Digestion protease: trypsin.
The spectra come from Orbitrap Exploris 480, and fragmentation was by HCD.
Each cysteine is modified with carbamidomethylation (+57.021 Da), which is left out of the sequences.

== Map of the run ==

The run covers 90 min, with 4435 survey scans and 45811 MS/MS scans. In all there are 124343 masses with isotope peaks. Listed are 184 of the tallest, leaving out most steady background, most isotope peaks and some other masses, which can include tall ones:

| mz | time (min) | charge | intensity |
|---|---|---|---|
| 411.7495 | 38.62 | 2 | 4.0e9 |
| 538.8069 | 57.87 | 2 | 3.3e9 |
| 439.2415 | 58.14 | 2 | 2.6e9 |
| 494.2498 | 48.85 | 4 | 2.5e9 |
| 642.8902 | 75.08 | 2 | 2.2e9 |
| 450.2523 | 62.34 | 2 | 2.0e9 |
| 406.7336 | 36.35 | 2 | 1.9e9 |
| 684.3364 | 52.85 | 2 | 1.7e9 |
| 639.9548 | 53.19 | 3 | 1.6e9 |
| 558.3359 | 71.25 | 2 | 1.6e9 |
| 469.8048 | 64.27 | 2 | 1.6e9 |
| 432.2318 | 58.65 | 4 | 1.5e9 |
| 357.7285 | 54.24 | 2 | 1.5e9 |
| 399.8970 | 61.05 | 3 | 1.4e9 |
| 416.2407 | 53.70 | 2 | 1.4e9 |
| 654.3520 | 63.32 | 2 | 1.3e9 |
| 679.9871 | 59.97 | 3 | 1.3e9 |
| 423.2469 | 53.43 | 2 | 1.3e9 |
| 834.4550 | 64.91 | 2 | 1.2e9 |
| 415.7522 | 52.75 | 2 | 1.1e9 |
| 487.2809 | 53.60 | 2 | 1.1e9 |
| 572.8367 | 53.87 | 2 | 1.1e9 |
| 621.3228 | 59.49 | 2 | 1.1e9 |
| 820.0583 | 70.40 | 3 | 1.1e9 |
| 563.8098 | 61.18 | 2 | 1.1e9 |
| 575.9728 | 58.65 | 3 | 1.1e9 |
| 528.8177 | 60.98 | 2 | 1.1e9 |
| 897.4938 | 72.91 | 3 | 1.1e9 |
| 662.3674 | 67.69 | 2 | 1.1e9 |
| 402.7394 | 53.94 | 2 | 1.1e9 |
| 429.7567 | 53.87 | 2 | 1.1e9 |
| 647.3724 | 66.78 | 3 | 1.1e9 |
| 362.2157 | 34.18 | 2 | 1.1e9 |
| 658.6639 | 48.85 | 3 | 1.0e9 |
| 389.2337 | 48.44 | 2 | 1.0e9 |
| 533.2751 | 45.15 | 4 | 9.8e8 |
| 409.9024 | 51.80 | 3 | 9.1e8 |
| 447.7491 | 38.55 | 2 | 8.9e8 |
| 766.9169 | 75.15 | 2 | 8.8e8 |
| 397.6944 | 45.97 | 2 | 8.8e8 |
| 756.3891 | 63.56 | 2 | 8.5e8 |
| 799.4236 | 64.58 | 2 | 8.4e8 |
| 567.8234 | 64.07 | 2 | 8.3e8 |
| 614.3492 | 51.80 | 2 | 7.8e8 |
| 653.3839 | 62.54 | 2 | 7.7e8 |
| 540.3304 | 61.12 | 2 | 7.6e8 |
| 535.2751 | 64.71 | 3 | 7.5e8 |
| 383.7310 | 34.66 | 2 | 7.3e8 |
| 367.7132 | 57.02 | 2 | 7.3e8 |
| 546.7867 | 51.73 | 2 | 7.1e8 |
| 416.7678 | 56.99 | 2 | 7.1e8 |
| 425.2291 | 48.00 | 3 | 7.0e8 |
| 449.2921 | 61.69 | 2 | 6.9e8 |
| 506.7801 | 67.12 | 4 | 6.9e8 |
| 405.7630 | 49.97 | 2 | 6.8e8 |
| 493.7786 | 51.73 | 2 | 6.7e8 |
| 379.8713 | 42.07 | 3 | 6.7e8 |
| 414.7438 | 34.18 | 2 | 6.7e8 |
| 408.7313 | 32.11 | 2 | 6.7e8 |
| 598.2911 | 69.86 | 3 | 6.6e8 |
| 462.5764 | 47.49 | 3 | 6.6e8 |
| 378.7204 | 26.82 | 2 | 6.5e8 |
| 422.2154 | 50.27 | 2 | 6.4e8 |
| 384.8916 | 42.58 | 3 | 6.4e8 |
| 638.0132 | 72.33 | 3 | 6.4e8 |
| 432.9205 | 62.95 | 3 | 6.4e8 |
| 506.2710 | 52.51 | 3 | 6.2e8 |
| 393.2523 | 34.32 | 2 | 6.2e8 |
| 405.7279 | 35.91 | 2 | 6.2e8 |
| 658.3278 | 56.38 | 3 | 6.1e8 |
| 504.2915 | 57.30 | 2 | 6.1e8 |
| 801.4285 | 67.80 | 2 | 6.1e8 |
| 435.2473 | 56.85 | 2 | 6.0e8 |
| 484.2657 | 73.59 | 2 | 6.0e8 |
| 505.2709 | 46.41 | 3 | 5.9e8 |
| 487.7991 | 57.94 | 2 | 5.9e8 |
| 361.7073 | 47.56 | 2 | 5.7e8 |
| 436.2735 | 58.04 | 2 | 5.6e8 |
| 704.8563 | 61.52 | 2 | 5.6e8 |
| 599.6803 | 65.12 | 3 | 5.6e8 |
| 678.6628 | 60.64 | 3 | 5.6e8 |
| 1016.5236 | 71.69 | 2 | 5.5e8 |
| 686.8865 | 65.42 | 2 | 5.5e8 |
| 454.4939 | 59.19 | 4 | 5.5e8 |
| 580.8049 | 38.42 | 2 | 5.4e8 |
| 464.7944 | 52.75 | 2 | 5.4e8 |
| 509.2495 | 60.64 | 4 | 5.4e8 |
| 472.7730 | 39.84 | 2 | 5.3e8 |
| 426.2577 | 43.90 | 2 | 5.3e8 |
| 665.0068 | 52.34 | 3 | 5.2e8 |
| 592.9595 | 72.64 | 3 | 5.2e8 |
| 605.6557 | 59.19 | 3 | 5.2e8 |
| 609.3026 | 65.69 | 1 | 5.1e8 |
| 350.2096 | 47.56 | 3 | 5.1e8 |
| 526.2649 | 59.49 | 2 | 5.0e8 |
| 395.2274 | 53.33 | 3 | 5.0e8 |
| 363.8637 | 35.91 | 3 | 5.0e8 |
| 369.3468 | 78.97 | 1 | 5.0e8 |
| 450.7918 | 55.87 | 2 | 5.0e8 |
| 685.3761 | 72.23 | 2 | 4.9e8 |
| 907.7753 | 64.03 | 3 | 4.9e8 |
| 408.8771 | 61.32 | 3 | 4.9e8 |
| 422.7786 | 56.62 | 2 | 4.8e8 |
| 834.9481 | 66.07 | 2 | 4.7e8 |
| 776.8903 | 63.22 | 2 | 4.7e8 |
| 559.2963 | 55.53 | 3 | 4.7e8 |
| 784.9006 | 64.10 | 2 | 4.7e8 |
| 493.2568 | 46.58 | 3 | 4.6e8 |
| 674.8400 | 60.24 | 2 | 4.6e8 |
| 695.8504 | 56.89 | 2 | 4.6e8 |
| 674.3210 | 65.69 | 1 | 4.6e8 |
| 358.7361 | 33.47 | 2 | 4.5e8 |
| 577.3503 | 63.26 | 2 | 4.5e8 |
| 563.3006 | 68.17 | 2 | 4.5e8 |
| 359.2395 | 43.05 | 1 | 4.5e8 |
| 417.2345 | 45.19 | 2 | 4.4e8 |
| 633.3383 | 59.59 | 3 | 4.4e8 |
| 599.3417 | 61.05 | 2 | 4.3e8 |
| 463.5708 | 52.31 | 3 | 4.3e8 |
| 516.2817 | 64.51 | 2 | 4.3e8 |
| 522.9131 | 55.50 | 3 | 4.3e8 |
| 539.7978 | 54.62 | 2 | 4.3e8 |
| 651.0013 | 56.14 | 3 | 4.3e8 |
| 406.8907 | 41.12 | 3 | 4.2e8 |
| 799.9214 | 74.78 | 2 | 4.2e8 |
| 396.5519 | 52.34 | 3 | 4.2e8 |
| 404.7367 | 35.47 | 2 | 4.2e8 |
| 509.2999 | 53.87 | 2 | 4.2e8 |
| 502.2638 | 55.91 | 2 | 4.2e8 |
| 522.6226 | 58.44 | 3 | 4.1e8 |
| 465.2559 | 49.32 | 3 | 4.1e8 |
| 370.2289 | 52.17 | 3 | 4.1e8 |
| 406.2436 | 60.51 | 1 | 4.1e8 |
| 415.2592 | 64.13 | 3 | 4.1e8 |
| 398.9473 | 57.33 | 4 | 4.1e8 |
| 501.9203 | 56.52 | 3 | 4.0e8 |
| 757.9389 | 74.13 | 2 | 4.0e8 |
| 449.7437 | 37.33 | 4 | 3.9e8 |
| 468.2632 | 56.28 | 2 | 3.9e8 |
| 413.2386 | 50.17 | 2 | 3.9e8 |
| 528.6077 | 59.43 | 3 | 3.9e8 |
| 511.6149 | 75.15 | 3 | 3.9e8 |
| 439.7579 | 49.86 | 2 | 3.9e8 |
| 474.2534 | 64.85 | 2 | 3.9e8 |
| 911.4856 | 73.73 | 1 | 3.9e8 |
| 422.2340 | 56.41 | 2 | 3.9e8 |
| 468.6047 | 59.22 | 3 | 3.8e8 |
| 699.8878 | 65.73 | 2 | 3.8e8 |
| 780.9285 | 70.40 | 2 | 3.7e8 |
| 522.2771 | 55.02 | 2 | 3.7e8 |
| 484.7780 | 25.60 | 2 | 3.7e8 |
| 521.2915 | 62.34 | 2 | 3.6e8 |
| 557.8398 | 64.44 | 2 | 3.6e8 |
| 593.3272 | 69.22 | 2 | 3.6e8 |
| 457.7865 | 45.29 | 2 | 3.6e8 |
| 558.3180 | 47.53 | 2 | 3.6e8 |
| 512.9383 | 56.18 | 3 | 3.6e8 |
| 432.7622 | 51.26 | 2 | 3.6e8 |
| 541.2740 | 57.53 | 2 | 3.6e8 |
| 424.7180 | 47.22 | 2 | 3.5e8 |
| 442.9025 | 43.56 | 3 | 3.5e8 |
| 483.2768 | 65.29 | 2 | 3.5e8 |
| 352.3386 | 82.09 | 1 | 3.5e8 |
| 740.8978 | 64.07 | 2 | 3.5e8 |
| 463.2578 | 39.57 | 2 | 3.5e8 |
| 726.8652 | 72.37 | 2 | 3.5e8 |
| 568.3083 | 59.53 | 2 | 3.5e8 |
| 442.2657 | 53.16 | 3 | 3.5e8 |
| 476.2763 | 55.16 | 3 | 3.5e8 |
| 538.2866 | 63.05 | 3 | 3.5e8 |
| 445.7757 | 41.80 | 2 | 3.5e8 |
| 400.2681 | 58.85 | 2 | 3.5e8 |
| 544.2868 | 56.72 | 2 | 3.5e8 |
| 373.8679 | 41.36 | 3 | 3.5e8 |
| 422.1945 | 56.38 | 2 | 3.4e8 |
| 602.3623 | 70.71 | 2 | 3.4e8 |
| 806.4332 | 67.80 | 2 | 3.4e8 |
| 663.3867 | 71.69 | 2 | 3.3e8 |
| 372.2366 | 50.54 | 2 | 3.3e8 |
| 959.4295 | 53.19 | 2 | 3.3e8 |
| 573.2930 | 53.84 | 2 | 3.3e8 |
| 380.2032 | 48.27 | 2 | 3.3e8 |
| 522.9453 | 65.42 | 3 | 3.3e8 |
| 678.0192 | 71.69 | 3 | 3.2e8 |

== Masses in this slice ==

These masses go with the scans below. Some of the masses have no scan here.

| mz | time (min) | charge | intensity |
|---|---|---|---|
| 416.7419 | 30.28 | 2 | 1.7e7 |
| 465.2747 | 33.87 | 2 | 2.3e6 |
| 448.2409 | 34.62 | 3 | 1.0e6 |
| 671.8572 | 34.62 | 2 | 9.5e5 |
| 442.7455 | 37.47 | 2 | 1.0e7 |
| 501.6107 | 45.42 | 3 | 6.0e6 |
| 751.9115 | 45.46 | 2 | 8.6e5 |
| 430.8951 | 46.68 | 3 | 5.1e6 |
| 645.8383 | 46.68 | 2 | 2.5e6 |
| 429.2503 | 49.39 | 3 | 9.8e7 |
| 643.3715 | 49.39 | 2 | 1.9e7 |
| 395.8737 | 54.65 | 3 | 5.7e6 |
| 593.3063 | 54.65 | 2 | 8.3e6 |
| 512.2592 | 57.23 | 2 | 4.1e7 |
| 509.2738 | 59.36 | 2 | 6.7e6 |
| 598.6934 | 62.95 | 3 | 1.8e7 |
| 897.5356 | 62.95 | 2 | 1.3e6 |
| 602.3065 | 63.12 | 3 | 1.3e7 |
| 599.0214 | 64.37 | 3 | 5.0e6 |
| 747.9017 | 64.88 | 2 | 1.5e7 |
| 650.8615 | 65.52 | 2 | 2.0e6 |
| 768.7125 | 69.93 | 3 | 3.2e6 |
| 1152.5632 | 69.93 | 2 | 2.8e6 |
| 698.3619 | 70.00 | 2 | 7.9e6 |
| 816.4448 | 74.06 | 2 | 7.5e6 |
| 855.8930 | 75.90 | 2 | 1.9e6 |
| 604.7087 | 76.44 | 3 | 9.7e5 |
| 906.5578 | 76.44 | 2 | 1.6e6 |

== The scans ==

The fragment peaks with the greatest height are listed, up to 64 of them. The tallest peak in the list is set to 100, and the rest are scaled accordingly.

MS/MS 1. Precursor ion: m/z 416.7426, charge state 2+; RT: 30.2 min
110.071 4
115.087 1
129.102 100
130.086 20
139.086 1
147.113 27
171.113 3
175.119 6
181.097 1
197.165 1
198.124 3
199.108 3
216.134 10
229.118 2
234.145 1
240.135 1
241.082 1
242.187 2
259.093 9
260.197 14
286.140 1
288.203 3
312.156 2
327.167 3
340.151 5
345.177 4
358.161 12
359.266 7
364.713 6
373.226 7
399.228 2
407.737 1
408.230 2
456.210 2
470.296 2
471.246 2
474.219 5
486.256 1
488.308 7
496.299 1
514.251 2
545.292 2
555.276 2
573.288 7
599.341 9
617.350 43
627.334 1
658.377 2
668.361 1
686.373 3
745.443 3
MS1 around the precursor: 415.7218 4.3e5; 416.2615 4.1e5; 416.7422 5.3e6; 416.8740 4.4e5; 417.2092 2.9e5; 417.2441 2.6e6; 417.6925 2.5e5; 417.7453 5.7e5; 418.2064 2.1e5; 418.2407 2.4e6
What each peak is: 147.113 (y1 +K), 260.197 (y2 +L), 359.266 (y3 +V), 488.308 (y4 +E), 617.350 (y5 +E), 745.443 (y6 +K), 373.226 (y6^2+), 216.134 (b2 +SK), 345.177 (b3 +E), 474.219 (b4 +E), 573.288 (b5 +V), 686.373 (b6 +L), 129.102 (y1-H2O), 130.086 (y1-NH3), 242.187 (y2-H2O), 470.296 (y4-H2O), 599.341 (y5-H2O), 364.713 (y6-NH3^2+), 198.124 (b2-H2O), 199.108 (b2-NH3), 327.167 (b3-H2O), 456.210 (b4-H2O), 555.276 (b5-H2O), 668.361 (b6-H2O), 545.292 (a5), 658.377 (a6), 407.737 (prec-H2O^2+), 408.230 (prec-NH3^2+), 229.118 (int(EV)), 241.082 (int(EE-H2O)), 259.093 (int(EE)), 340.151 (int(EEV-H2O)), 358.161 (int(EEV)), 471.246 (int(EEVL)), 486.256 (int(KEEV))
Possible sequences:
  SKEEVLK (prob. 0.90)

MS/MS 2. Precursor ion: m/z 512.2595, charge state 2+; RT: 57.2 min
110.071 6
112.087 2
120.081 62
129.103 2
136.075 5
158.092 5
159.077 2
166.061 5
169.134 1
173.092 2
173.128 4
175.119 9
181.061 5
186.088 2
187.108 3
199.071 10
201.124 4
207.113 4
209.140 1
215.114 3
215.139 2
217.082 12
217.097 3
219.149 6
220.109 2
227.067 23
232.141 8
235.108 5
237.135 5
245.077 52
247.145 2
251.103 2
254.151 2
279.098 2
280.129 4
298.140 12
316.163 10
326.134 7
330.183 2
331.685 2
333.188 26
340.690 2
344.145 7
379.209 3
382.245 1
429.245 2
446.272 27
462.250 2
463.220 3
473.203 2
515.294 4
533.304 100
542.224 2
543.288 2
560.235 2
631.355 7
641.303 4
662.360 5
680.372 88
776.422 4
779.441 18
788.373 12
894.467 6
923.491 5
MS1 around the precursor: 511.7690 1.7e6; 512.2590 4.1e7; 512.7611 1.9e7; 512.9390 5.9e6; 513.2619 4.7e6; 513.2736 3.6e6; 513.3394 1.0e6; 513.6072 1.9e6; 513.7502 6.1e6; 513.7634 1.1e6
What each peak is: 175.119 (y1 +R), 232.141 (y2 +G), 333.188 (y3 +T), 446.272 (y4 +I), 533.304 (y5 +S), 680.372 (y6 +F), 340.690 (y6^2+), 779.441 (y7 +V), 894.467 (y8 +D), 245.077 (b2 +ED), 344.145 (b3 +V), 158.092 (y1-NH3), 215.114 (y2-NH3), 316.163 (y3-NH3), 429.245 (y4-NH3), 515.294 (y5-H2O), 662.360 (y6-H2O), 331.685 (y6-H2O^2+), 227.067 (b2-H2O), 326.134 (b3-H2O), 473.203 (b4-H2O), 560.235 (b5-H2O), 217.082 (a2), 159.077 (int(TG)), 173.128 (int(SI-CO)), 201.124 (int(SI)), 207.113 (int(FS-CO)), 215.139 (int(IT)), 217.097 (int(FS-H2O)), 219.149 (int(VF-CO)), 235.108 (int(FS)), 247.145 (int(VF)), 112.087 (immonium R-NH3), 120.081 (immonium F)
Possible sequences:
  EDVFSITGR (prob. 0.99)

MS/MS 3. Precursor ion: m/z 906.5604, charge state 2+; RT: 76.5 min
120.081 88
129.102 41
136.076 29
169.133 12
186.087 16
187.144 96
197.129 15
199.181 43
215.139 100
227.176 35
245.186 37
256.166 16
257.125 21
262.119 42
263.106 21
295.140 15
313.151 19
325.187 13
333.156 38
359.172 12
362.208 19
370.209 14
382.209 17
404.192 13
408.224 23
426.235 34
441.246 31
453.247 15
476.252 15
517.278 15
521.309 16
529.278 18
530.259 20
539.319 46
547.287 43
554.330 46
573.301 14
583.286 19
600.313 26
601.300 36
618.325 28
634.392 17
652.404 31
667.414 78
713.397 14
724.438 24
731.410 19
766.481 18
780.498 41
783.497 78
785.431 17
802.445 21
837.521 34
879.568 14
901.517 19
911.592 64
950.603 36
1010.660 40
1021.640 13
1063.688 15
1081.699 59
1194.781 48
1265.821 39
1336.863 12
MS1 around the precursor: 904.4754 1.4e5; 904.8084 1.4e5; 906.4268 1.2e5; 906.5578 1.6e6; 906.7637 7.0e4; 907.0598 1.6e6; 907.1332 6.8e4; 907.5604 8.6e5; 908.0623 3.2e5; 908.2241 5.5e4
What each peak is: 245.186 (y2 +LL), 783.497 (y8), 911.592 (y9 +K), 1010.660 (y10 +V), 1081.699 (y11 +A), 1194.781 (y12 +L), 1265.821 (y13 +A), 1336.863 (y14 +A), 215.139 (b2 +TL), 362.208 (b3 +F), 476.252 (b4 +N), 547.287 (b5 +A), 618.325 (b6 +A), 731.410 (b7 +L), 802.445 (b8 +A), 901.517 (b9 +V), 227.176 (y2-H2O), 1063.688 (y11-H2O), 197.129 (b2-H2O), 529.278 (b5-H2O), 530.259 (b5-NH3), 600.313 (b6-H2O), 601.300 (b6-NH3), 713.397 (b7-H2O), 187.144 (a2), 186.087 (int(NA)), 256.166 (int(AAL)), 257.125 (int(NAA)), 262.119 (int(FN)), 313.151 (int(PGGT)), 333.156 (int(FNA)), 370.209 (int(NAAL)), 404.192 (int(FNAA)), 426.235 (int(PGGTI)), 539.319 (int(PGGTIL)), 120.081 (immonium F)
Possible sequences:
  TLFNAALAVKPGGTILLL (prob. 0.90)

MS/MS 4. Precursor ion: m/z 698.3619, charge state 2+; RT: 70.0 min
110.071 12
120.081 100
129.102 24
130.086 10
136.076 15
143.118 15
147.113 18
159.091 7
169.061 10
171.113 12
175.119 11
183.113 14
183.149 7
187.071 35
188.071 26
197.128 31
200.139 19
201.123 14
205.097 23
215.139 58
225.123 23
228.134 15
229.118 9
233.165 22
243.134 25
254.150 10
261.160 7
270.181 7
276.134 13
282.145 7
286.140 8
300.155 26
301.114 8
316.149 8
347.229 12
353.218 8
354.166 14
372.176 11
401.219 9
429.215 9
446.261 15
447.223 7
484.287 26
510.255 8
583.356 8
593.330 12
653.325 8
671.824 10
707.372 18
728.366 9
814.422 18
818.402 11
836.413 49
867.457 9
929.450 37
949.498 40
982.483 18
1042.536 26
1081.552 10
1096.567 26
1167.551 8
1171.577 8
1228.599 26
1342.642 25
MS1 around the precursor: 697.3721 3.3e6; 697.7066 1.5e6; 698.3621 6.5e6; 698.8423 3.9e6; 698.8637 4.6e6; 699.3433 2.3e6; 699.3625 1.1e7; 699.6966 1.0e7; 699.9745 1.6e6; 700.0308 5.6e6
What each peak is: 147.113 (y1 +K), 446.261 (y4 +GLE), 593.330 (y5 +F), 707.372 (y6 +N), 836.413 (y7 +E), 949.498 (y8 +I), 1096.567 (y9 +F), 187.071 (b2 +EG), 300.155 (b3 +L), 447.223 (b4 +F), 129.102 (y1-H2O), 130.086 (y1-NH3), 818.402 (y7-H2O), 169.061 (b2-H2O), 282.145 (b3-H2O), 429.215 (b4-H2O), 120.081 (immonium F)
Possible sequences:
  EGLFIENFGLEK (prob. 0.99)

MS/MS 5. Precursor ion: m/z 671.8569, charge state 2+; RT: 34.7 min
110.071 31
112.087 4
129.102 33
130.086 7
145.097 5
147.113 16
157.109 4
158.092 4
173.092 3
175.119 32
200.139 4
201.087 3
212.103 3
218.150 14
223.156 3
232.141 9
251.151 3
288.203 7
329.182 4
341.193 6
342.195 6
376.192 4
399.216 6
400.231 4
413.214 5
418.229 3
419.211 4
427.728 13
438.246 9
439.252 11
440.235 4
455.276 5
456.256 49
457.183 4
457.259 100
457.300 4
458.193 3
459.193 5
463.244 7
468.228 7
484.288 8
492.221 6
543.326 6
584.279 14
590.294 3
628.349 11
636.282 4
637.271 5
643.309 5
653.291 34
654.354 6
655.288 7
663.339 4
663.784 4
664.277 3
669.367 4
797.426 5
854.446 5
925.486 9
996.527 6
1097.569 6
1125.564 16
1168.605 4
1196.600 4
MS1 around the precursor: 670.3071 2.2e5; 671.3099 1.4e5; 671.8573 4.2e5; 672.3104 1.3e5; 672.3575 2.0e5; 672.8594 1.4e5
What each peak is: 147.113 (y1 +K), 218.150 (y2 +A), 418.229 (y4 +AE), 484.288 (b4), 669.367 (b6 +NA), 797.426 (b7 +Q), 399.216 (b7^2+), 854.446 (b8 +G), 427.728 (b8^2+), 925.486 (b9 +A), 463.244 (b9^2+), 996.527 (b10 +A), 1125.564 (b11 +E), 1196.600 (b12 +A), 129.102 (y1-H2O), 130.086 (y1-NH3), 200.139 (y2-H2O), 329.182 (y3-H2O), 1168.605 (y12-H2O), 419.211 (b8-NH3^2+), 590.294 (b12-NH3^2+), 1097.569 (a11), 663.339 (prec-NH3^2+), 112.087 (immonium R-NH3)
Possible sequences:
  RVIDNAQGAAEAK (prob. 0.99)

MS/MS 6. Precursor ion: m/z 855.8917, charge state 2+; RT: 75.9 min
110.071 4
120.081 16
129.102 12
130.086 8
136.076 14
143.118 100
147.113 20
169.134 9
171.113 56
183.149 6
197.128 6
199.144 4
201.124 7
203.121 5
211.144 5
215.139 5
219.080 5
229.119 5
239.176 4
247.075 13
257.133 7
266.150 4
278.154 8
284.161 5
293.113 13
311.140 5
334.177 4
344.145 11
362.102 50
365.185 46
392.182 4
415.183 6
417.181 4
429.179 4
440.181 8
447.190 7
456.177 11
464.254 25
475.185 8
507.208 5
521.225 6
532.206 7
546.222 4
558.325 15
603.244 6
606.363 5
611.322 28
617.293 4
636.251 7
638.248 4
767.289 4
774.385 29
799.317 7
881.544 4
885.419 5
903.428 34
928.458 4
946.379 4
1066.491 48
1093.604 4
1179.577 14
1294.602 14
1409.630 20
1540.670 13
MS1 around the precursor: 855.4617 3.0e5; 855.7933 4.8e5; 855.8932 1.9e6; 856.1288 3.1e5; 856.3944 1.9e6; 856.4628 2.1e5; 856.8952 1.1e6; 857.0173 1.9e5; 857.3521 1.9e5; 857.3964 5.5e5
What each peak is: 147.113 (y1 +K), 278.154 (y2 +M), 365.185 (y3 +S), 464.254 (y4 +V), 611.322 (y5 +F), 774.385 (y6 +Y), 903.428 (y7 +E), 1066.491 (y8 +Y), 1179.577 (y9 +L), 1294.602 (y10 +D), 1409.630 (y11 +D), 1540.670 (y12 +M), 171.113 (b2 +AV), 417.181 (b4 +MD), 532.206 (b5 +D), 129.102 (y1-H2O), 130.086 (y1-NH3), 885.419 (y7-H2O), 143.118 (a2), 201.124 (int(DL-CO)), 219.080 (int(SM)), 229.119 (int(DL)), 247.075 (int(MD)), 293.113 (int(YE)), 311.140 (int(YF)), 334.177 (int(FVS)), 344.145 (int(DDL)), 362.102 (int(MDD)), 392.182 (int(DLY)), 440.181 (int(EYF)), 456.177 (int(YEY)), 475.185 (int(MDDL)), 507.208 (int(DDLY)), 521.225 (int(DLYE)), 603.244 (int(YEYF)), 120.081 (immonium F), 136.076 (immonium Y)
Possible sequences:
  AVMDDLYEYFVSMK (prob. 0.99)

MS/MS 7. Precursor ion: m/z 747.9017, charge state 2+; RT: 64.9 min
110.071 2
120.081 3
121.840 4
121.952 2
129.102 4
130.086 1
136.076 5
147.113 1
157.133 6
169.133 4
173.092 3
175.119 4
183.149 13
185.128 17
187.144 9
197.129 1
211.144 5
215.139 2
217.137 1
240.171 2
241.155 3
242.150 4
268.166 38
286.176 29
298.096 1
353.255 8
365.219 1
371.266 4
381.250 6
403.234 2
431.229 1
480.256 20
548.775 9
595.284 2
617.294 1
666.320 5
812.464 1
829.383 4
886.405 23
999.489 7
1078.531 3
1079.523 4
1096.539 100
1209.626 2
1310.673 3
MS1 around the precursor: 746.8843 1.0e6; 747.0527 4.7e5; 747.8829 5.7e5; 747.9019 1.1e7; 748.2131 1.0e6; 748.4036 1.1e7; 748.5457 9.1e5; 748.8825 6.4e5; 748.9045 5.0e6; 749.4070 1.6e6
What each peak is: 175.119 (y1 +R), 480.256 (y4 +GFT), 595.284 (y5 +D), 666.320 (y6 +A), 829.383 (y7 +Y), 886.405 (y8 +G), 999.489 (y9 +I), 1096.539 (y10 +P), 548.775 (y10^2+), 1209.626 (y11 +I), 1310.673 (y12 +T), 185.128 (b2 +IA), 286.176 (b3 +T), 1078.531 (y10-H2O), 1079.523 (y10-NH3), 268.166 (b3-H2O), 381.250 (b4-H2O), 157.133 (a2), 173.092 (int(AT)), 183.149 (int(IP-CO)), 187.144 (int(TI-CO)), 197.129 (int(TI-H2O)), 211.144 (int(IP)), 215.139 (int(TI)), 431.229 (int(PIGY)), 617.294 (int(PIGYAD)), 120.081 (immonium F), 136.076 (immonium Y)
Possible sequences:
  IATIPIGYADGFTR (prob. 0.99)

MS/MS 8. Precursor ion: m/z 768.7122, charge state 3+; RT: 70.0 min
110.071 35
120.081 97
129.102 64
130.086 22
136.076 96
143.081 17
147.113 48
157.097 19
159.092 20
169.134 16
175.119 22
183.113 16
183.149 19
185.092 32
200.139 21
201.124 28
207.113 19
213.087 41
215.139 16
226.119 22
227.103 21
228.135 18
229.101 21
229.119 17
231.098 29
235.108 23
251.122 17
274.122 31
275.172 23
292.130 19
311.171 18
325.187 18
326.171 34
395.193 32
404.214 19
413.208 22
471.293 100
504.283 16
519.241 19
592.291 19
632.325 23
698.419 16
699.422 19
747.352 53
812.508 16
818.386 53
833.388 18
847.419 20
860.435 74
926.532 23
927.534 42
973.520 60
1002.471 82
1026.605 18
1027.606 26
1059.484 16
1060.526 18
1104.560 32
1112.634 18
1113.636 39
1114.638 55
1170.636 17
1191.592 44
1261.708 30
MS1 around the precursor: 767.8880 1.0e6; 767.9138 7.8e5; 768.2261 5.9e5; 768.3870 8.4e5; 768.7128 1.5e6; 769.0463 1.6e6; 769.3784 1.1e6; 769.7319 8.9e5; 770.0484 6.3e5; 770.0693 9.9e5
What each peak is: 147.113 (y1 +K), 275.172 (y2 +Q), 592.291 (y4 +WM), 818.386 (y6 +PE), 1002.471 (y8 +PS), 235.108 (b2 +YA), 292.130 (b3 +G), 504.283 (b5 +LV), 847.419 (b8 +VED), 1060.526 (b10 +VN), 129.102 (y1-H2O), 130.086 (y1-NH3), 207.113 (a2), 136.076 (immonium Y), 159.092 (immonium W)
Possible sequences:
  YAGLVVEDVNIEPSPEWMQK (prob. 0.99)
Further peaks fit a co-eluting peptide: ETLSMLLDIDEGAK/2 at m/z 767.89, with 231.098 (b2), 404.214 (y4), 519.241 (y5), 632.325 (y6), 747.352 (y7), 860.435 (y8), 973.520 (y9), 1104.560 (y10), 1191.592 (y11)

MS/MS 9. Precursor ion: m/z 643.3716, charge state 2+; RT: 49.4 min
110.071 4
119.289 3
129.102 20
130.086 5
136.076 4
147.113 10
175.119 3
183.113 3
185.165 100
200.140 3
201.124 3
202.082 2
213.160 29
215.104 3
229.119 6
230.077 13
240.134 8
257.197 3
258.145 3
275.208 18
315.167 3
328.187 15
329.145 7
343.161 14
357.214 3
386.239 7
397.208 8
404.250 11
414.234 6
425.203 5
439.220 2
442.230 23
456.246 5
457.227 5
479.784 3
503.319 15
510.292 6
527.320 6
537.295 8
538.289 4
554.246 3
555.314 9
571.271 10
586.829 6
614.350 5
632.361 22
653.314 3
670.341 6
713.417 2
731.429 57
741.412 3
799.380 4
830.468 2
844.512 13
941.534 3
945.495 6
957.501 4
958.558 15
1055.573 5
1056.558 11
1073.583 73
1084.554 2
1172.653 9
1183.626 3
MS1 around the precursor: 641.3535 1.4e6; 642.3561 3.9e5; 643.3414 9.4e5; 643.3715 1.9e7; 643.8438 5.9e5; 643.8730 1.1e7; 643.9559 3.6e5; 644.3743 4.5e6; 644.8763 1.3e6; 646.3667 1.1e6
What each peak is: 147.113 (y1 +K), 275.208 (y2 +K), 404.250 (y3 +E), 503.319 (y4 +V), 632.361 (y5 +E), 731.429 (y6 +V), 844.512 (y7 +I), 958.558 (y8 +N), 479.784 (y8^2+), 1073.583 (y9 +D), 537.295 (y9^2+), 1172.653 (y10 +V), 586.829 (y10^2+), 213.160 (b2 +LV), 328.187 (b3 +D), 442.230 (b4 +N), 555.314 (b5 +I), 129.102 (y1-H2O), 130.086 (y1-NH3), 257.197 (y2-H2O), 386.239 (y3-H2O), 614.350 (y5-H2O), 713.417 (y6-H2O), 357.214 (y6-H2O^2+), 941.534 (y8-NH3), 1055.573 (y9-H2O), 1056.558 (y9-NH3), 425.203 (b4-NH3), 538.289 (b5-NH3), 185.165 (a2), 414.234 (a4), 527.320 (a5), 201.124 (int(VE-CO)), 202.082 (int(DN-CO)), 215.104 (int(VD)), 229.119 (int(VE)), 230.077 (int(DN)), 240.134 (int(EK-H2O)), 258.145 (int(EK)), 329.145 (int(VDN)), 343.161 (int(DNI)), 456.246 (int(NIVE)), 457.227 (int(VEVE))
Possible sequences:
  LVDNIVEVEKK (prob. 0.99)

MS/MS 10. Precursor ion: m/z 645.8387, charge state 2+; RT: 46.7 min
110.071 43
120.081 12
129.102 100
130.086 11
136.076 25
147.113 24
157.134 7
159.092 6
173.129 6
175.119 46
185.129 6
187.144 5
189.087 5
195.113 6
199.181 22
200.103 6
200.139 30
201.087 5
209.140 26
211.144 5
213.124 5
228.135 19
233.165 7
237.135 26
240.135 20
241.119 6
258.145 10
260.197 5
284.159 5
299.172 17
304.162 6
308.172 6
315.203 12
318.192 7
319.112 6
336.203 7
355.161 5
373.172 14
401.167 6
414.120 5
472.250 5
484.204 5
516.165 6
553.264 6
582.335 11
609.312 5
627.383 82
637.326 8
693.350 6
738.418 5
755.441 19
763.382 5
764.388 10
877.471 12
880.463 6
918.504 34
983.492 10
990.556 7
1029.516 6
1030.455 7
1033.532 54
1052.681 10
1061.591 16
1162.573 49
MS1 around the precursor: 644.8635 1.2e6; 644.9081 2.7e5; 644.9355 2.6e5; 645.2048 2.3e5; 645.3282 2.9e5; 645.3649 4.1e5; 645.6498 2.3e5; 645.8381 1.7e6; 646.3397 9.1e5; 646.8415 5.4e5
What each peak is: 175.119 (y1 +R), 304.162 (y2 +E), 627.383 (y5 +PLI), 755.441 (y6 +Q), 918.504 (y7 +Y), 1033.532 (y8 +D), 1162.573 (y9 +E), 258.145 (b2 +KE), 373.172 (b3 +D), 738.418 (y6-NH3), 240.135 (b2-H2O), 241.119 (b2-NH3), 355.161 (b3-H2O), 637.326 (prec-NH3^2+), 136.076 (immonium Y)
Possible sequences:
  KEDYQPLIER (prob. 0.99)

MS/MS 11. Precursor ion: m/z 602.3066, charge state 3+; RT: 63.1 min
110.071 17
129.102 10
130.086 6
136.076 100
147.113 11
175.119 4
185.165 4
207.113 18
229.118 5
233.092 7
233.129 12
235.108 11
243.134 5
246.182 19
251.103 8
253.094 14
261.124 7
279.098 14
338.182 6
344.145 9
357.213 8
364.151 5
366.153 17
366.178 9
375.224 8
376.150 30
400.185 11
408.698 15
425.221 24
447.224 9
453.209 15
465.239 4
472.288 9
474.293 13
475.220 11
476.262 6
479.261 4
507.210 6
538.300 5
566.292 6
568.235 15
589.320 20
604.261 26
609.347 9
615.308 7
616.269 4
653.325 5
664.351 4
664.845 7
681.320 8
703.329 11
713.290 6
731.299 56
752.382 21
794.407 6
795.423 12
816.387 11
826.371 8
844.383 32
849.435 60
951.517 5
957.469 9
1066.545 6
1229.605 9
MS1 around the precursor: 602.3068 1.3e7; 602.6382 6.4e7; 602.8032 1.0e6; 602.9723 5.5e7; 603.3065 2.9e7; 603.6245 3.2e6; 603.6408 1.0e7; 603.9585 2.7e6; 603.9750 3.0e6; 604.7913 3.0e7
What each peak is: 175.119 (y1 +R), 472.288 (y4 +SPL), 609.347 (y5 +H), 795.423 (y6 +W), 951.517 (y8 +GV), 476.262 (y8^2+), 1066.545 (y9 +D), 1229.605 (y10 +Y), 615.308 (y10^2+), 664.845 (y11^2+ +V), 235.108 (b2 +YA), 364.151 (b3 +E), 207.113 (a2), 110.071 (immonium H), 136.076 (immonium Y)
Possible sequences:
  YAELVYDGVWHSPLR (prob. 0.99)

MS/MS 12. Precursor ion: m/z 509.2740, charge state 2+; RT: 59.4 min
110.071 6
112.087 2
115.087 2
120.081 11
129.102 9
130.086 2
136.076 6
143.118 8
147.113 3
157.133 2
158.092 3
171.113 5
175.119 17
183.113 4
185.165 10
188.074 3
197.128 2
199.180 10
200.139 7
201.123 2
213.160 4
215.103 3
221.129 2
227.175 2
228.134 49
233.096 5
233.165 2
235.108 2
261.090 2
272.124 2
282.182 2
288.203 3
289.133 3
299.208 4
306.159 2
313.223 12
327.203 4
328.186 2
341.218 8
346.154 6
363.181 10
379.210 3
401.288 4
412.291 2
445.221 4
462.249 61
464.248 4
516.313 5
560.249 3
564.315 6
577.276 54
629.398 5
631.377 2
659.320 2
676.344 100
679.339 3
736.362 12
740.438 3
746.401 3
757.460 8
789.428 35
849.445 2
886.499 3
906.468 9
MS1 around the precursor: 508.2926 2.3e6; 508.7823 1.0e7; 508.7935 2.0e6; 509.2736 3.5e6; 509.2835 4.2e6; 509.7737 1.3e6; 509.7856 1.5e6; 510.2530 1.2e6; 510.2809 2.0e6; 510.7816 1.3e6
What each peak is: 175.119 (y1 +R), 288.203 (y2 +L), 401.288 (y3 +L), 516.313 (y4 +D), 629.398 (y5 +L), 757.460 (y6 +Q), 886.499 (y7 +E), 261.090 (b2 +ME), 158.092 (y1-NH3), 233.096 (a2), 112.087 (immonium R-NH3)
Possible sequences:
  MEQLDLLR (prob. 0.90)

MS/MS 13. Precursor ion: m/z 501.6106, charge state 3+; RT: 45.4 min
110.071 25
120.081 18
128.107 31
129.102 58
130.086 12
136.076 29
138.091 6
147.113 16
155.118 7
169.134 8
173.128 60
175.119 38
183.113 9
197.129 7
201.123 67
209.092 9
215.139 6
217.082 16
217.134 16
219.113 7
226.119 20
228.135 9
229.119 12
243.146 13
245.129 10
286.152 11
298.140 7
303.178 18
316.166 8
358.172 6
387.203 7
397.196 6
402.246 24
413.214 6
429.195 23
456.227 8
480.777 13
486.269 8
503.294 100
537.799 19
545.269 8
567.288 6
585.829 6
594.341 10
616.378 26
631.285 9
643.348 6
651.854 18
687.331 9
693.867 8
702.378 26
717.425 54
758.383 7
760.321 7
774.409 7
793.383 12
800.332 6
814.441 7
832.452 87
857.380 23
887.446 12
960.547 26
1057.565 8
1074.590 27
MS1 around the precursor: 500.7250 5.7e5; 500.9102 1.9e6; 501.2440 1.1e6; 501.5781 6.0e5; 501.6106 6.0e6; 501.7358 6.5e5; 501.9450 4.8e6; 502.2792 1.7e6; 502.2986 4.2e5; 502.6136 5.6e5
What each peak is: 175.119 (y1 +R), 303.178 (y2 +Q), 402.246 (y3 +V), 503.294 (y4 +T), 616.378 (y5 +I), 717.425 (y6 +T), 832.452 (y7 +D), 960.547 (y8 +K), 480.777 (y8^2+), 1074.590 (y9 +N), 537.799 (y9^2+), 594.341 (y10^2+ +I), 651.854 (y11^2+ +D), 702.378 (y12^2+ +T), 201.123 (b2 +VT), 887.446 (b8), 286.152 (y2-NH3), 486.269 (y4-NH3), 243.146 (y4-H2O^2+), 814.441 (y7-H2O), 1057.565 (y9-NH3), 585.829 (y10-NH3^2+), 693.867 (y12-NH3^2+), 183.113 (b2-H2O), 298.140 (b3-H2O), 173.128 (a2), 197.129 (int(TI-H2O)), 215.139 (int(TI)), 217.082 (int(TD)), 228.135 (int(IN)), 229.119 (int(DI)), 358.172 (int(NKD))
Possible sequences:
  VTDINKDTITVQR (prob. 0.99)

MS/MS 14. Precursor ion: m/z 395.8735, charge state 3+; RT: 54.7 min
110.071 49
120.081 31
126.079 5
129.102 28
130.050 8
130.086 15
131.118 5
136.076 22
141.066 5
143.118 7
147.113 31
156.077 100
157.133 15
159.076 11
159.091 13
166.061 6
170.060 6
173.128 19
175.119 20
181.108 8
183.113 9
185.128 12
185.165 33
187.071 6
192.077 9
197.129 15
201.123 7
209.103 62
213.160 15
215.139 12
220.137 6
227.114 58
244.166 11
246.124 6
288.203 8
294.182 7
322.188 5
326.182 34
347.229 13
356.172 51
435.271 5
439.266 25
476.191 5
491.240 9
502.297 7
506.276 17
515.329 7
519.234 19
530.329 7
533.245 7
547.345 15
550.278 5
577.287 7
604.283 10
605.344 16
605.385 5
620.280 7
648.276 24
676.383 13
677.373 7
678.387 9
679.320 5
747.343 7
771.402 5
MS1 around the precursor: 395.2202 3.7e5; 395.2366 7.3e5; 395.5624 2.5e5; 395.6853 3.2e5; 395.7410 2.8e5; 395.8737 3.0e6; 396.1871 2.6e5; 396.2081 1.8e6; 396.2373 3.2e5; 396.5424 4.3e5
What each peak is: 156.077 (y1 +H), 227.114 (y2 +A), 326.182 (y3 +V), 439.266 (y4 +I), 220.137 (y4^2+), 209.103 (b2 +AH), 356.172 (b3 +F), 519.234 (b4 +Y), 648.276 (b5 +E), 747.343 (b6 +V), 181.108 (a2), 491.240 (a4), 620.280 (a5), 185.165 (int(VI-CO)), 213.160 (int(VI)), 110.071 (immonium H), 120.081 (immonium F), 136.076 (immonium Y)
Possible sequences:
  AHFYEVIVAH (prob. 0.99)

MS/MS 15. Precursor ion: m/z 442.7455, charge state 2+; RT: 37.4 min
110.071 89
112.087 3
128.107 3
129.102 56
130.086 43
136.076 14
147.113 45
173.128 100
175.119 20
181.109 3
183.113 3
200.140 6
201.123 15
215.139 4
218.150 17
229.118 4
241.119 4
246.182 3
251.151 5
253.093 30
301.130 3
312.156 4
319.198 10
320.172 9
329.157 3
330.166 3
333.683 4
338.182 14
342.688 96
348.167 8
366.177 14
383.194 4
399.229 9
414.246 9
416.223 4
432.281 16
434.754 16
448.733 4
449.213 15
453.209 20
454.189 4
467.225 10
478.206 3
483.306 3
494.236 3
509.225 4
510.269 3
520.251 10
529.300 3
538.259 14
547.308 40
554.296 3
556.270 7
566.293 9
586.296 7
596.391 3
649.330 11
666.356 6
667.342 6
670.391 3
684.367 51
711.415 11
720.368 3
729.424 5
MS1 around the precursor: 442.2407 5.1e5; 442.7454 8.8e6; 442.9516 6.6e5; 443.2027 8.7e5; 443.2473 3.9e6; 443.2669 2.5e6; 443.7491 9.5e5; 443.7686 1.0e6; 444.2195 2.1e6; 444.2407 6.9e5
What each peak is: 147.113 (y1 +K), 218.150 (y2 +A), 319.198 (y3 +T), 432.281 (y4 +L), 547.308 (y5 +D), 684.367 (y6 +H), 342.688 (y6^2+), 399.229 (y7^2+ +L), 201.123 (b2 +SL), 338.182 (b3 +H), 453.209 (b4 +D), 566.293 (b5 +L), 667.342 (b6 +T), 129.102 (y1-H2O), 130.086 (y1-NH3), 200.140 (y2-H2O), 529.300 (y5-H2O), 666.356 (y6-H2O), 333.683 (y6-H2O^2+), 183.113 (b2-H2O), 320.172 (b3-H2O), 649.330 (b6-H2O), 720.368 (b7-H2O), 173.128 (a2), 215.139 (int(LT)), 229.118 (int(DL)), 251.151 (int(LH)), 253.093 (int(HD)), 312.156 (int(DLT-H2O)), 330.166 (int(DLT)), 366.177 (int(LHD)), 467.225 (int(HDLT)), 110.071 (immonium H)
Possible sequences:
  SLHDLTAK (prob. 0.99)

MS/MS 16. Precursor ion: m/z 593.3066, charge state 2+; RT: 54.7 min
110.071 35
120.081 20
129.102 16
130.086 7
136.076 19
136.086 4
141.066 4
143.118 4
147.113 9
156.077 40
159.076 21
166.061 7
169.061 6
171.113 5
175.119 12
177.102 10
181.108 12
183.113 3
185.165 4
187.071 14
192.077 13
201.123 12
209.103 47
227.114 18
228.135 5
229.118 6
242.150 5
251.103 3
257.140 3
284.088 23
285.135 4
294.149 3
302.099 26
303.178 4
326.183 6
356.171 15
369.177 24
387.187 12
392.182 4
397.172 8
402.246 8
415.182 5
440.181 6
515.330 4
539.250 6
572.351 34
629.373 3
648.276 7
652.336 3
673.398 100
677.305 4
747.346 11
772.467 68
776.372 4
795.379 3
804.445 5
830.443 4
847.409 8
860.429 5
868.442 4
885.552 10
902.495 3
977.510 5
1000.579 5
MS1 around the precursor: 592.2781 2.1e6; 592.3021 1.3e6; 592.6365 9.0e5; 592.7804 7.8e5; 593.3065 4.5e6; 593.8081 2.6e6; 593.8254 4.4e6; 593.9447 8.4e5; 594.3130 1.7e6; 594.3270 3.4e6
The same neutral mass as scan 14, at another charge and at about the same time. Shared peaks include scan 14's b2, b3, b5, b6, y1, y2 and y3.
What each peak is: 156.077 (y1 +H), 227.114 (y2 +A), 326.183 (y3 +V), 830.443 (y7), 977.510 (y8 +F), 209.103 (b2 +AH), 356.171 (b3 +F), 648.276 (b5 +YE), 747.346 (b6 +V), 860.429 (b7 +I), 181.108 (a2), 392.182 (int(YEV)), 440.181 (int(FYE)), 539.250 (int(FYEV)), 110.071 (immonium H), 120.081 (immonium F), 136.076 (immonium Y)
Possible sequences:
  AHFYEVIVAH (prob. 0.99)

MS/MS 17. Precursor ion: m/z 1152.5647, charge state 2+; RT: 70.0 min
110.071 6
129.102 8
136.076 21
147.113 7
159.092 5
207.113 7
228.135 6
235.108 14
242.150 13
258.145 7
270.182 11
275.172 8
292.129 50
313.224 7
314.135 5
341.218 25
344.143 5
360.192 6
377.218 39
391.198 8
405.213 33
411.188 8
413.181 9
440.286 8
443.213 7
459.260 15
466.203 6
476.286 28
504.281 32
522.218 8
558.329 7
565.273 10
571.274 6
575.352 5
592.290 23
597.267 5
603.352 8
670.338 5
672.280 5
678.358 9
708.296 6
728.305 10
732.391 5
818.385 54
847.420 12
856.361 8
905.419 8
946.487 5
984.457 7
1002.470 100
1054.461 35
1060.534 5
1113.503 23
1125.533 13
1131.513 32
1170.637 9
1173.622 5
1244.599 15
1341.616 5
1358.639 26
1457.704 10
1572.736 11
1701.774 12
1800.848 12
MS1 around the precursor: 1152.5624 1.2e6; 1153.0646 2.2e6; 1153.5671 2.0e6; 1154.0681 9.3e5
Same neutral mass as scan 8, at another charge and at about the same time. Shared peaks include that scan's b5, b8, b10, y1, y2, y4, y6 and y8.
What each peak is: 147.113 (y1 +K), 275.172 (y2 +Q), 592.290 (y4 +WM), 818.385 (y6 +PE), 905.419 (y7 +S), 1002.470 (y8 +P), 1131.513 (y9 +E), 1244.599 (y10 +I), 1358.639 (y11 +N), 1457.704 (y12 +V), 1572.736 (y13 +D), 1701.774 (y14 +E), 1800.848 (y15 +V), 235.108 (b2 +YA), 292.129 (b3 +G), 405.213 (b4 +L), 504.281 (b5 +V), 603.352 (b6 +V), 732.391 (b7 +E), 847.420 (b8 +D), 946.487 (b9 +V), 1060.534 (b10 +N), 1173.622 (b11 +I), 129.102 (y1-H2O), 258.145 (y2-NH3), 984.457 (y8-H2O), 1113.503 (y9-H2O), 1341.616 (y11-NH3), 207.113 (a2), 377.218 (a4), 476.286 (a5), 575.352 (a6), 228.135 (int(NI)), 242.150 (int(AGL)), 270.182 (int(GLV)), 314.135 (int(EPS)), 341.218 (int(AGLV)), 344.143 (int(VED)), 411.188 (int(EPSP)), 413.181 (int(PEW)), 443.213 (int(VVED)), 597.267 (int(PSPEW)), 672.280 (int(PEWMQ)), 728.305 (int(PSPEWM)), 136.076 (immonium Y), 159.092 (immonium W)
Possible sequences:
  YAGLVVEDVNIEPSPEWMQK (prob. 0.99)

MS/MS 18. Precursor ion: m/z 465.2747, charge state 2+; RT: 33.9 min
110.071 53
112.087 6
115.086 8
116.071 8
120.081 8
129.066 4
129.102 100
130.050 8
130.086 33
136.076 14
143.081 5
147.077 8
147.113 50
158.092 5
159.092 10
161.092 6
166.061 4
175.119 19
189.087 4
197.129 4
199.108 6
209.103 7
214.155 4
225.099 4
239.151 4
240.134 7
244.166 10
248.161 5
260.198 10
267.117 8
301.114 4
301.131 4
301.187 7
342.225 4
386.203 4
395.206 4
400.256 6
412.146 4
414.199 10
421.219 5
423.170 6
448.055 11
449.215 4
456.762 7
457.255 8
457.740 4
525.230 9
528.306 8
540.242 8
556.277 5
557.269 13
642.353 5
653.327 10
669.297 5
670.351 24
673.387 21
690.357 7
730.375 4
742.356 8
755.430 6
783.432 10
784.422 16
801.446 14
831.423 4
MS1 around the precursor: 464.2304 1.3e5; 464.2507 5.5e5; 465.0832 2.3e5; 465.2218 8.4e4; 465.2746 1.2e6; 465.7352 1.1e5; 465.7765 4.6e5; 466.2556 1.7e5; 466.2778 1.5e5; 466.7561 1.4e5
What each peak is: 147.113 (y1 +K), 260.198 (y2 +I), 244.166 (y4^2+ +NL), 673.387 (y6 +GE), 801.446 (y7 +Q), 557.269 (b5), 670.351 (b6 +L), 783.432 (b7 +I), 129.102 (y1-H2O), 130.086 (y1-NH3), 784.422 (y7-NH3), 239.151 (b2-H2O), 240.134 (b2-NH3), 540.242 (b5-NH3), 653.327 (b6-NH3), 642.353 (a6), 456.762 (prec-NH3^2+), 301.114 (int(GEN)), 414.199 (int(GENL))
Possible sequences:
  KQGENLIK (prob. 0.99)

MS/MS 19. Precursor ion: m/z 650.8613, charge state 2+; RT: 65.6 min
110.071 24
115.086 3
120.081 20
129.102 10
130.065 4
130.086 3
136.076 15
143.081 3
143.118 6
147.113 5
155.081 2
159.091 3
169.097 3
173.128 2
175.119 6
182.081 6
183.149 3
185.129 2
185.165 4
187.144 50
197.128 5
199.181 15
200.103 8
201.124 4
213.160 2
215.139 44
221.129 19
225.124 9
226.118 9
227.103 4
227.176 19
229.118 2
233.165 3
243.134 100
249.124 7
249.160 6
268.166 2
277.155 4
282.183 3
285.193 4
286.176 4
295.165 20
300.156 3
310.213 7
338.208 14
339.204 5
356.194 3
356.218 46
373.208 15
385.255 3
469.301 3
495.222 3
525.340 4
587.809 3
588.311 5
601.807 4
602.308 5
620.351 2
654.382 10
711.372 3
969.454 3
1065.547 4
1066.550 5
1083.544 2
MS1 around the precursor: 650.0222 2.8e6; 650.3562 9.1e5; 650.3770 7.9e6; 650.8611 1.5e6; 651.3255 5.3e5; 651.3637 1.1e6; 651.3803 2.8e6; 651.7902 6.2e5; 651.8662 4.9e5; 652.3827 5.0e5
What each peak is: -
Possible sequences: unknown

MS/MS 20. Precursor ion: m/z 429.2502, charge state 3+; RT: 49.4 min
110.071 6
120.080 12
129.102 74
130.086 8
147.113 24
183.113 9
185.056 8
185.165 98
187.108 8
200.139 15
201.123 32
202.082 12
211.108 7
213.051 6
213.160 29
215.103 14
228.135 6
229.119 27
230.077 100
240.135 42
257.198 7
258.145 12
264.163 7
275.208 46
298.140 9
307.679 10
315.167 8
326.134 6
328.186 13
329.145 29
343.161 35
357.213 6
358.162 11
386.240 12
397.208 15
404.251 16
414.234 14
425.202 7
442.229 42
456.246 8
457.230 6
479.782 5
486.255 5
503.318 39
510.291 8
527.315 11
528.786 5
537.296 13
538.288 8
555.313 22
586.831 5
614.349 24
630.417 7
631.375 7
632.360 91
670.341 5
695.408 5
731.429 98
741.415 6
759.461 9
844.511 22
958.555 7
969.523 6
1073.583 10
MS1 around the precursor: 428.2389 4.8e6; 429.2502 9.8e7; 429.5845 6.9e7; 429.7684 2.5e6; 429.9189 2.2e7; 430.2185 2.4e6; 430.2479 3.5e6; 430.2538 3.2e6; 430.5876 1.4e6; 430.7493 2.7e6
The same neutral mass as scan 9, in a different charge state and at about the same time. Shared peaks include that scan's y5, y6, y7, y8, y8^2+, y9, y9^2+ and y10^2+.
What each peak is: 147.113 (y1 +K), 275.208 (y2 +K), 404.251 (y3 +E), 503.318 (y4 +V), 632.360 (y5 +E), 731.429 (y6 +V), 844.511 (y7 +I), 958.555 (y8 +N), 479.782 (y8^2+), 1073.583 (y9 +D), 537.296 (y9^2+), 586.831 (y10^2+ +V), 213.160 (b2 +LV), 328.186 (b3 +D), 442.229 (b4 +N), 555.313 (b5 +I), 129.102 (y1-H2O), 130.086 (y1-NH3), 257.198 (y2-H2O), 386.240 (y3-H2O), 614.349 (y5-H2O), 307.679 (y5-H2O^2+), 357.213 (y6-H2O^2+), 528.786 (y9-NH3^2+), 425.202 (b4-NH3), 538.288 (b5-NH3), 185.165 (a2), 414.234 (a4), 527.315 (a5), 187.108 (int(VD-CO)), 200.139 (int(NI-CO)), 201.123 (int(VE-CO)), 202.082 (int(DN-CO)), 211.108 (int(VE-H2O)), 215.103 (int(VD)), 228.135 (int(NI)), 229.119 (int(VE)), 230.077 (int(DN)), 240.135 (int(EK-H2O)), 258.145 (int(EK)), 329.145 (int(VDN)), 343.161 (int(DNI)), 358.162 (int(EVE)), 456.246 (int(NIVE)), 457.230 (int(VEVE)), 486.255 (int(EVEK))
Possible sequences:
  LVDNIVEVEKK (prob. 0.99)

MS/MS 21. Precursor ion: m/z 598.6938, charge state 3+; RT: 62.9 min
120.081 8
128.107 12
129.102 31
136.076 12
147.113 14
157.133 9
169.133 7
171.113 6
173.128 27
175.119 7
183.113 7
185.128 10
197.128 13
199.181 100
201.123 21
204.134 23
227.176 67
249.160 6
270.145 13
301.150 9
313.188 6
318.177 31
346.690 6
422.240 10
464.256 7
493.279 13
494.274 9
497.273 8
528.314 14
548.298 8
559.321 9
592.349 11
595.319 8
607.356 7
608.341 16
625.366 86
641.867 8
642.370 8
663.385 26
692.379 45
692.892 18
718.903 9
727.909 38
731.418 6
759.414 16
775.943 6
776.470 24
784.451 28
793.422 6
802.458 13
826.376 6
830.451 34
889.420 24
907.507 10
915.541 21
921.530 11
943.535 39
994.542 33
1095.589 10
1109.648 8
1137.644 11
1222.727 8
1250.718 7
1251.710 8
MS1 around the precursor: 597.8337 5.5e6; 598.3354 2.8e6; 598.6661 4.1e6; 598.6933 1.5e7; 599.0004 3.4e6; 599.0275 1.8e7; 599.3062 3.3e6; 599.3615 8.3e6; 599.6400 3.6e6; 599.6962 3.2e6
What each peak is: 147.113 (y1 +K), 204.134 (y2 +G), 318.177 (y3 +N), 528.314 (y5 +PI), 625.366 (y6 +P), 313.188 (y6^2+), 641.867 (y12^2+), 727.909 (y14^2+ +AT), 784.451 (y15^2+ +I), 227.176 (b2 +LL), 129.102 (y1-H2O), 301.150 (y3-NH3), 608.341 (y6-NH3), 718.903 (y14-H2O^2+), 775.943 (y15-NH3^2+), 199.181 (a2), 157.133 (int(IA-CO)), 185.128 (int(IA)), 422.240 (int(PPIN)), 120.081 (immonium F), 642.370 (y12^2+ isotope)
Possible sequences:
  LLIATGSRPFIPPINGK (prob. 0.99)

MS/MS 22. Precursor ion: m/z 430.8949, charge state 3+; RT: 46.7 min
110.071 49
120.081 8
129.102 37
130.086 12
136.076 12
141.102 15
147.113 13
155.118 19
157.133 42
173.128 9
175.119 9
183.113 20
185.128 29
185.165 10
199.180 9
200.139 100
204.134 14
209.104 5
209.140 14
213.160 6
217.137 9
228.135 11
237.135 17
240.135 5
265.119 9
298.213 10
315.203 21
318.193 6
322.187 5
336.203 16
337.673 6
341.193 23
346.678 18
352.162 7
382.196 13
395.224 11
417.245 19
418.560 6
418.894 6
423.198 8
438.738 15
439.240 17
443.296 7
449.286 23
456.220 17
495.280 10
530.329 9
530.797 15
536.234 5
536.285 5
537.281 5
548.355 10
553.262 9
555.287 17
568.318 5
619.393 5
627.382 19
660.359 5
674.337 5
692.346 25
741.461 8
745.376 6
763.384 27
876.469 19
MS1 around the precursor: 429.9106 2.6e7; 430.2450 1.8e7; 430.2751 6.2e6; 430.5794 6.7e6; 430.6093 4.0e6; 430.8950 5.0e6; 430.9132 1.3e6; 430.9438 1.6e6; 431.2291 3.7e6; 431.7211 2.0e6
What each peak is: 175.119 (y1 +R), 417.245 (y3 +IE), 530.329 (y4 +L), 627.382 (y5 +P), 536.234 (b4), 240.135 (b2-H2O), 136.076 (immonium Y)
Possible sequences:
  KEDYQPLIER (prob. 0.90)
Further peaks fit a co-eluting peptide: NLAIIAHVDHGK/3 at m/z 429.91, with 147.113 (y1), 204.134 (y2), 228.135 (b2), 341.193 (y3), 456.220 (y4), 555.287 (y5), 692.346 (y6), 763.384 (y7), 876.469 (y8)

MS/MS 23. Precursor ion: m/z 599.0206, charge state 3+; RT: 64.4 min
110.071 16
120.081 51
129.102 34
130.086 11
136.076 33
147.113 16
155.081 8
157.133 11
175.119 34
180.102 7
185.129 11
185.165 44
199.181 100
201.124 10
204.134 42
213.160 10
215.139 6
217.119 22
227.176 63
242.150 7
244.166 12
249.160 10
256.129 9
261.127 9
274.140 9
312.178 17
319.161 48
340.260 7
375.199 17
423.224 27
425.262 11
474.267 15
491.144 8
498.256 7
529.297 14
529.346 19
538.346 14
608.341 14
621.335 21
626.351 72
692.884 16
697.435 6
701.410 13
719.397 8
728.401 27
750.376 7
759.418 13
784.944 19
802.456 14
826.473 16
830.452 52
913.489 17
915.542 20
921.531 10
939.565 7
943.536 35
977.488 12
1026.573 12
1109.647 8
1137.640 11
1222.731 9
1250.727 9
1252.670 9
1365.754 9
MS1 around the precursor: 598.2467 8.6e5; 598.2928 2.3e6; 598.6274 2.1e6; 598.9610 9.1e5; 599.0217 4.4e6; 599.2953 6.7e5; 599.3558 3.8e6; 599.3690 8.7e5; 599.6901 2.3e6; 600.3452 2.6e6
Against scan 21, the neutral mass is about 0.98 Da heavier. Shared peaks include that scan's b2, y1 and y2. Moved by the same mass, divided by the ion's charge: that scan's y3 to 319.161, y5 to 529.297, y6 to 626.351, y14^2+ to 728.401, y15^2+ to 784.944.
What each peak is: 147.113 (y1 +K), 204.134 (y2 +G), 319.161 (y3 +N[Deamidated]), 529.297 (y5 +PI), 626.351 (y6 +P), 692.884 (y13^2+), 728.401 (y14^2+ +A), 784.944 (y15^2+ +I), 227.176 (b2 +LL), 340.260 (b3 +I), 129.102 (y1-H2O), 130.086 (y1-NH3), 719.397 (y14-H2O^2+), 199.181 (a2), 423.224 (int(PPIN[Deamidated])), 120.081 (immonium F)
Possible sequences:
  LLIATGSRPFIPPIN[Deamidated]GK (prob. 0.99)

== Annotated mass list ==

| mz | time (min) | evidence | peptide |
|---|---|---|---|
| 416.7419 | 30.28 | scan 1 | SKEEVLK |
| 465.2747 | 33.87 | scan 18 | KQGENLIK |
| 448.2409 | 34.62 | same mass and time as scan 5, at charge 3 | RVIDNAQGAAEAK |
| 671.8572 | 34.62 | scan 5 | RVIDNAQGAAEAK |
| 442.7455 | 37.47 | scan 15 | SLHDLTAK |
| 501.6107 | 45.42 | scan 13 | VTDINKDTITVQR |
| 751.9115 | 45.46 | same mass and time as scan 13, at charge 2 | VTDINKDTITVQR |
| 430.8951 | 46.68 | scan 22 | KEDYQPLIER |
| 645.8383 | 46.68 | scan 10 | KEDYQPLIER |
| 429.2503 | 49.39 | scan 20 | LVDNIVEVEKK |
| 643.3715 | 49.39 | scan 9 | LVDNIVEVEKK |
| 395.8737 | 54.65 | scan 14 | AHFYEVIVAH |
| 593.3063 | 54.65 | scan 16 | AHFYEVIVAH |
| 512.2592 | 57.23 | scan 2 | EDVFSITGR |
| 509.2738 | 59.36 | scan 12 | MEQLDLLR |
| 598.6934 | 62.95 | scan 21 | LLIATGSRPFIPPINGK |
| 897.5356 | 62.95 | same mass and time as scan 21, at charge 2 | LLIATGSRPFIPPINGK |
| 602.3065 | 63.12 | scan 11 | YAELVYDGVWHSPLR |
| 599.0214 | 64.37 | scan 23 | LLIATGSRPFIPPIN[Deamidated]GK |
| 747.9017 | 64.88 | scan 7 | IATIPIGYADGFTR |
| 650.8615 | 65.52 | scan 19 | unassigned |
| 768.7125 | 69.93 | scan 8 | YAGLVVEDVNIEPSPEWMQK |
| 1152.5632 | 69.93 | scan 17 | YAGLVVEDVNIEPSPEWMQK |
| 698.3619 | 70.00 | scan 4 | EGLFIENFGLEK |
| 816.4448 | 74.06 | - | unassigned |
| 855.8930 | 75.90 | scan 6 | AVMDDLYEYFVSMK |
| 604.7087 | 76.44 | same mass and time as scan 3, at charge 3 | TLFNAALAVKPGGTILLL |
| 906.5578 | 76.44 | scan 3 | TLFNAALAVKPGGTILLL |